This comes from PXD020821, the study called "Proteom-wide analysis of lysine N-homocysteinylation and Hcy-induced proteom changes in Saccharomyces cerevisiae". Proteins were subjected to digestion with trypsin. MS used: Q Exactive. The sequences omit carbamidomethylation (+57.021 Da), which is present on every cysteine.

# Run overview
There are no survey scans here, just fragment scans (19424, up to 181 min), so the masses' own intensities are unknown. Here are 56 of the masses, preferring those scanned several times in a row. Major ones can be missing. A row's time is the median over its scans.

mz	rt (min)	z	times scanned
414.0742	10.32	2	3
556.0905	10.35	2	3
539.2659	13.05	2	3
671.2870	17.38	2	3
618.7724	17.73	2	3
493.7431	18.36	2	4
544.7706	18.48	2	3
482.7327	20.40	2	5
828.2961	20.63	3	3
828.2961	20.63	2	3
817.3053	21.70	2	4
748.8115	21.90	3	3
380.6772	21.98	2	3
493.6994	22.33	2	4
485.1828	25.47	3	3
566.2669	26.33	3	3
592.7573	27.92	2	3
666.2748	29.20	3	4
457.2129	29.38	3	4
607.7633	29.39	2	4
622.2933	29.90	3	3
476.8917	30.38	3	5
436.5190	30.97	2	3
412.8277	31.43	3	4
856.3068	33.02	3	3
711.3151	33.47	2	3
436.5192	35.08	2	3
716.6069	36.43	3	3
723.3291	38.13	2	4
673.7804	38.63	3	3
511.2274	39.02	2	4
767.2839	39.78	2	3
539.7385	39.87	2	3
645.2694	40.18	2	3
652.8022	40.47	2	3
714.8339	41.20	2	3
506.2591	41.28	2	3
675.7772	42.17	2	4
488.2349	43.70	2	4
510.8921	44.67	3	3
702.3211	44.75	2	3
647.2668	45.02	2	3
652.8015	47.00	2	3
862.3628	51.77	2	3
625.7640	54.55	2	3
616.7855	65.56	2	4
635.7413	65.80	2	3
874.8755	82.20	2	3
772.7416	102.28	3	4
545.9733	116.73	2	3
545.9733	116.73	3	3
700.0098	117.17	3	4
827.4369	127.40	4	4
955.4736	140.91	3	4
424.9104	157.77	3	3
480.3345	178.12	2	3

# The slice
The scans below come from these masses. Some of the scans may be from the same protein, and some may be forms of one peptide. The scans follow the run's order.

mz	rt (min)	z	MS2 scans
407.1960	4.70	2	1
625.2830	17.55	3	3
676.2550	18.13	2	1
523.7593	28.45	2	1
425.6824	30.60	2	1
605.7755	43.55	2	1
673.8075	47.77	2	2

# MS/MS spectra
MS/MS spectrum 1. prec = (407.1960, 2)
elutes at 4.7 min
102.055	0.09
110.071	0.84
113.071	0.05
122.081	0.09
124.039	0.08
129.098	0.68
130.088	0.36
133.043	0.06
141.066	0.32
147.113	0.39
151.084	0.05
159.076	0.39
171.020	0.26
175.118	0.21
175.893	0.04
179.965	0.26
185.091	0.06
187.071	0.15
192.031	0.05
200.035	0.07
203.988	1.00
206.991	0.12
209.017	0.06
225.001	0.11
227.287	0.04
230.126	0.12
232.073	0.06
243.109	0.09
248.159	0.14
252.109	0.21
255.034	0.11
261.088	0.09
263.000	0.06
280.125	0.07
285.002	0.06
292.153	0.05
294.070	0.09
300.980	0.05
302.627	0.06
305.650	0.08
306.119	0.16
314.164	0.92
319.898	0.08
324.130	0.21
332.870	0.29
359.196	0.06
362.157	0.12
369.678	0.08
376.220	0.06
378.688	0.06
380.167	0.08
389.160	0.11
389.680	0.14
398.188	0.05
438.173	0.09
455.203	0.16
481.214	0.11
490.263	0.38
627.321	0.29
Call: GEHNQTK
Est. probability: 98%
Source protein: LIM domain and actin-binding protein 1 (Lima1, Q9ERG0, Mus musculus)
Fragment assignments:
- 102.055: imm(E)
- 110.071: imm(H)
- 130.088: y1-NH3+
- 147.113: y1+
- 159.076: a2+
- 187.071: b2+
- 243.109: NQ internal
- 248.159: y2+
- 252.109: HN internal
- 305.650: y5-NH3++
- 306.119: b3-H2O+
- 314.164: y5++
- 324.130: b3+
- 359.196: y3-NH3+
- 369.678: y6-H2O++
- 376.220: y3+
- 378.688: y6++
- 380.167: HNQ internal
- 398.188: precursor-H2O++
- 438.173: b4+
- 481.214: HNQT internal
- 490.263: y4+
- 627.321: y5+

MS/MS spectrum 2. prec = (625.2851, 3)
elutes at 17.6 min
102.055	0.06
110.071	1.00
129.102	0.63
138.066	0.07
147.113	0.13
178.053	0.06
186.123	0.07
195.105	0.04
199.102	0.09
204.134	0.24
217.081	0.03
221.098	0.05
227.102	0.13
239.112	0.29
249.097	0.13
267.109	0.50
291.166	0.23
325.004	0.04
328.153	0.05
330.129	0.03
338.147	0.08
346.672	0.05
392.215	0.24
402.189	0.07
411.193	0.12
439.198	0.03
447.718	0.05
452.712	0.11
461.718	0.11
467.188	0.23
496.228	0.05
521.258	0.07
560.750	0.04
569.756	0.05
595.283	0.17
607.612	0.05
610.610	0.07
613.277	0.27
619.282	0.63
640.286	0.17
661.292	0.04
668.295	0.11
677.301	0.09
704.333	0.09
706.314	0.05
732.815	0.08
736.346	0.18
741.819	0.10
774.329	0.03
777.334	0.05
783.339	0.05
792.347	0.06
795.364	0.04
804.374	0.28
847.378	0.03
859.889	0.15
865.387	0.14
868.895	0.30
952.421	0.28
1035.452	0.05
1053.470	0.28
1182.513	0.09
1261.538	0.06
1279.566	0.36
Call: HEAEKPETSENTETSGK
Est. probability: 99%
Source protein: LIM domain and actin-binding protein 1 (Lima1, Q9ERG0, Mus musculus)
Fragment assignments:
- 102.055: imm(E)
- 110.071: imm(H)
- 129.102: y1-H2O+
- 147.113: y1+
- 186.123: y2-H2O+
- 204.134: y2+
- 217.081: SE internal
- 227.102: PE internal
- 239.112: a2+
- 249.097: b2-H2O+
- 267.109: b2+
- 291.166: y3+
- 328.153: PET internal
- 330.129: EAE internal
- 338.147: b3+
- 346.672: b6++
- 392.215: y4+
- 402.189: b7-H2O++
- 411.193: b7++
- 452.712: b8-H2O++
- 461.718: b8++
- 467.188: b4+
- 496.228: b9-H2O++
- 521.258: y5+
- 560.750: b10-H2O++
- 569.756: b10++
- 595.283: b5+
- 619.282: precursor-H2O+++
- 640.286: y12++
- 668.295: b12-H2O++
- 677.301: b12++
- 704.333: y13++
- 732.815: b13-H2O++
- 736.346: y7+
- 741.819: b13++
- 783.339: b14-H2O++
- 792.347: b14++
- 795.364: y15-H2O++
- 804.374: y15++
- 847.378: y8-H2O+
- 859.889: y16-H2O++
- 865.387: y8+
- 868.895: y16++
- 952.421: y9+
- 1035.452: y10-H2O+
- 1053.470: y10+
- 1182.513: y11+
- 1279.566: y12+

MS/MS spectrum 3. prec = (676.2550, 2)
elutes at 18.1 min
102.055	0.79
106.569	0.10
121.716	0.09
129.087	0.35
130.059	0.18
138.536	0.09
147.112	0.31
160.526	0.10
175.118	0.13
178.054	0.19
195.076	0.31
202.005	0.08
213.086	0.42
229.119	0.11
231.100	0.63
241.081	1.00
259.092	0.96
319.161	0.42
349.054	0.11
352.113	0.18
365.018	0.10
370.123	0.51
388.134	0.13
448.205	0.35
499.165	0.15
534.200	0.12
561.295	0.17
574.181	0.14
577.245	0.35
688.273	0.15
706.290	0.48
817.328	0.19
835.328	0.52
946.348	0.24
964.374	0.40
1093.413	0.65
Call: EEEEEEEEGDK
Est. probability: 99%
Source protein: Sickle tail protein (Skt, A2AQ25, Mus musculus)
Fragment assignments:
- 102.055: a1+
- 147.112: y1+
- 231.100: a2+
- 241.081: b2-H2O+
- 259.092: b2+
- 319.161: y3+
- 370.123: b3-H2O+
- 388.134: b3+
- 448.205: y4+
- 499.165: b4-H2O+
- 577.245: y5+
- 688.273: y6-H2O+
- 706.290: y6+
- 817.328: y7-H2O+
- 835.328: y7+
- 964.374: y8+
- 1093.413: y9+

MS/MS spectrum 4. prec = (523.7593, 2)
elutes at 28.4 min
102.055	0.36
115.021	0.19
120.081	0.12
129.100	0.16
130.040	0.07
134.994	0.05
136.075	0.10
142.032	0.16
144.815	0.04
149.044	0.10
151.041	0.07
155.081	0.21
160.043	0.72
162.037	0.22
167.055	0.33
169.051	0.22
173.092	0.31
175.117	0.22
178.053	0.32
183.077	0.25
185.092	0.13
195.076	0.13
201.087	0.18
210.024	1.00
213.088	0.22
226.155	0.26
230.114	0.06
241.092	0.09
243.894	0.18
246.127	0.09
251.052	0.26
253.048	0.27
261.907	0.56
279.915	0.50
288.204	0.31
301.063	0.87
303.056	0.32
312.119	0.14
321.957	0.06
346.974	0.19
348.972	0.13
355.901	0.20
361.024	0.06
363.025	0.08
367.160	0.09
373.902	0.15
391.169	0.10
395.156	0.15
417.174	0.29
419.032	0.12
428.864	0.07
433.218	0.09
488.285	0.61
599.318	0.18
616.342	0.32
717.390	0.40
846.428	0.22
Call: EAETQAEIR
Est. probability: 99%
Source protein: Ecotropic viral integration site 5 protein (Evi5, P97366, Mus musculus)
Fragment assignments:
- 102.055: a1+
- 173.092: a2+
- 175.117: y1+
- 183.077: b2-H2O+
- 201.087: b2+
- 288.204: y2+
- 312.119: b3-H2O+
- 488.285: y4+
- 599.318: y5-NH3+
- 616.342: y5+
- 717.390: y6+
- 846.428: y7+

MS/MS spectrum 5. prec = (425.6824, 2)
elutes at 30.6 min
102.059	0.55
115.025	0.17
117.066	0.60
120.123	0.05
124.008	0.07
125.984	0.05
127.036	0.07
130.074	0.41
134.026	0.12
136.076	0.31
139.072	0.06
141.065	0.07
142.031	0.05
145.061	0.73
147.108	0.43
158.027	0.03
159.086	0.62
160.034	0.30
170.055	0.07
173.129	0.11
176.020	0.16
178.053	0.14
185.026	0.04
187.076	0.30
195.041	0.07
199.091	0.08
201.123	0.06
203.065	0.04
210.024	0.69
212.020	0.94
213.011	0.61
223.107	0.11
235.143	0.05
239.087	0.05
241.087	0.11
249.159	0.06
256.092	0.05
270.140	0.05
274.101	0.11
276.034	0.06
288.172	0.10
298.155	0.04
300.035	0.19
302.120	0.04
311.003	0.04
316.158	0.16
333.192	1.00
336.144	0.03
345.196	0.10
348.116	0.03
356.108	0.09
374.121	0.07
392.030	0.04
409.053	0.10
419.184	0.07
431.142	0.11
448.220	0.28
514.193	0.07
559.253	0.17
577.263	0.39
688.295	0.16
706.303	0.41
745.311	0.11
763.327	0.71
Call: SGEEDWK
Est. probability: 95%
Source protein: Supervillin (Svil, Q8K4L3, Mus musculus)
Fragment assignments:
- 117.066: a2+
- 145.061: b2+
- 256.092: b3-H2O+
- 274.101: b3+
- 333.192: y2+
- 356.108: EED-H2O internal
- 374.121: EED internal
- 431.142: GEED internal
- 448.220: y3+
- 559.253: y4-H2O+
- 577.263: y4+
- 688.295: y5-H2O+
- 706.303: y5+
- 745.311: y6-H2O+
- 763.327: y6+

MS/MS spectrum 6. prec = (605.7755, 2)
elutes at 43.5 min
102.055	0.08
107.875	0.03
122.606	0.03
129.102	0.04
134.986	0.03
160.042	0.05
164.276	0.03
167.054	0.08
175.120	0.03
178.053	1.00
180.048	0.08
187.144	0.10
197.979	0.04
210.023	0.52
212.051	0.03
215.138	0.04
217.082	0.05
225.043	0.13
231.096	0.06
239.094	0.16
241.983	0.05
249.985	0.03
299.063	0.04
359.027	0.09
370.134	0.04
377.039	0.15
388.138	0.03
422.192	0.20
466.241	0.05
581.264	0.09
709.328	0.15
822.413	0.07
Call: EEELQDYQR with an M+1 precursor
Est. probability: 85%
Source protein: Cingulin-like protein 1 (Cgnl1, Q6AW69, Mus musculus)
Fragment assignments:
- 102.055: a1+
- 175.120: y1+
- 231.096: a2+
- 388.138: b3+
- 466.241: y3+
- 581.264: y4+
- 709.328: y5+
- 822.413: y6+

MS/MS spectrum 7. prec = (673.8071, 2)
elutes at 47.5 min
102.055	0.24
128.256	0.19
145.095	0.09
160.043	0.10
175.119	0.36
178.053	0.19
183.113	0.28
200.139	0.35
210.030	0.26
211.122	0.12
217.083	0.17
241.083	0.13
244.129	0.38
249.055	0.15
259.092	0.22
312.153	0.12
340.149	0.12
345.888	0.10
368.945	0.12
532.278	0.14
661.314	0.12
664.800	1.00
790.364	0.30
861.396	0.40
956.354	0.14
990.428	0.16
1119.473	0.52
Call: QVEEAEEEIDR
Est. probability: 99%
Source protein: Cingulin-like protein 1 (Cgnl1, Q6AW69, Mus musculus)
Fragment assignments:
- 102.055: imm(E)
- 175.119: y1+
- 200.139: a2+
- 241.083: EE-H2O internal
- 259.092: EE internal
- 340.149: b3-NH3+
- 532.278: y4+
- 661.314: y5+
- 664.800: precursor-H2O++
- 790.364: y6+
- 861.396: y7+
- 990.428: y8+
- 1119.473: y9+

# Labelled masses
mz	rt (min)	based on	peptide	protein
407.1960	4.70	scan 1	GEHNQTK	Lima1
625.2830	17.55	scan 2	HEAEKPETSENTETSGK	Lima1
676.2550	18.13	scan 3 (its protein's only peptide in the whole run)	EEEEEEEEGDK	Skt (rests on one peptide)
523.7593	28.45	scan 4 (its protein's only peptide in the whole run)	EAETQAEIR	Evi5 (rests on one peptide)
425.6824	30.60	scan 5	SGEEDWK	Svil
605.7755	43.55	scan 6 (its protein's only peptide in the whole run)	EEELQDYQR with an M+1 precursor	Cgnl1 (rests on one peptide)
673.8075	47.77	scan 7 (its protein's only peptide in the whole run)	QVEEAEEEIDR	Cgnl1 (rests on one peptide)

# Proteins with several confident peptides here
- Scans 1 and 2: 2 peptides of LIM domain and actin-binding protein 1 (Lima1, Q9ERG0, Mus musculus). These scans cover residues 170-186 and 204-210 of its 753 residues.
- Scans 6 and 7: 2 peptides of Cingulin-like protein 1 (Cgnl1, Q6AW69, Mus musculus). These scans cover residues 1014-1022 and 1210-1220 of its 1297 residues.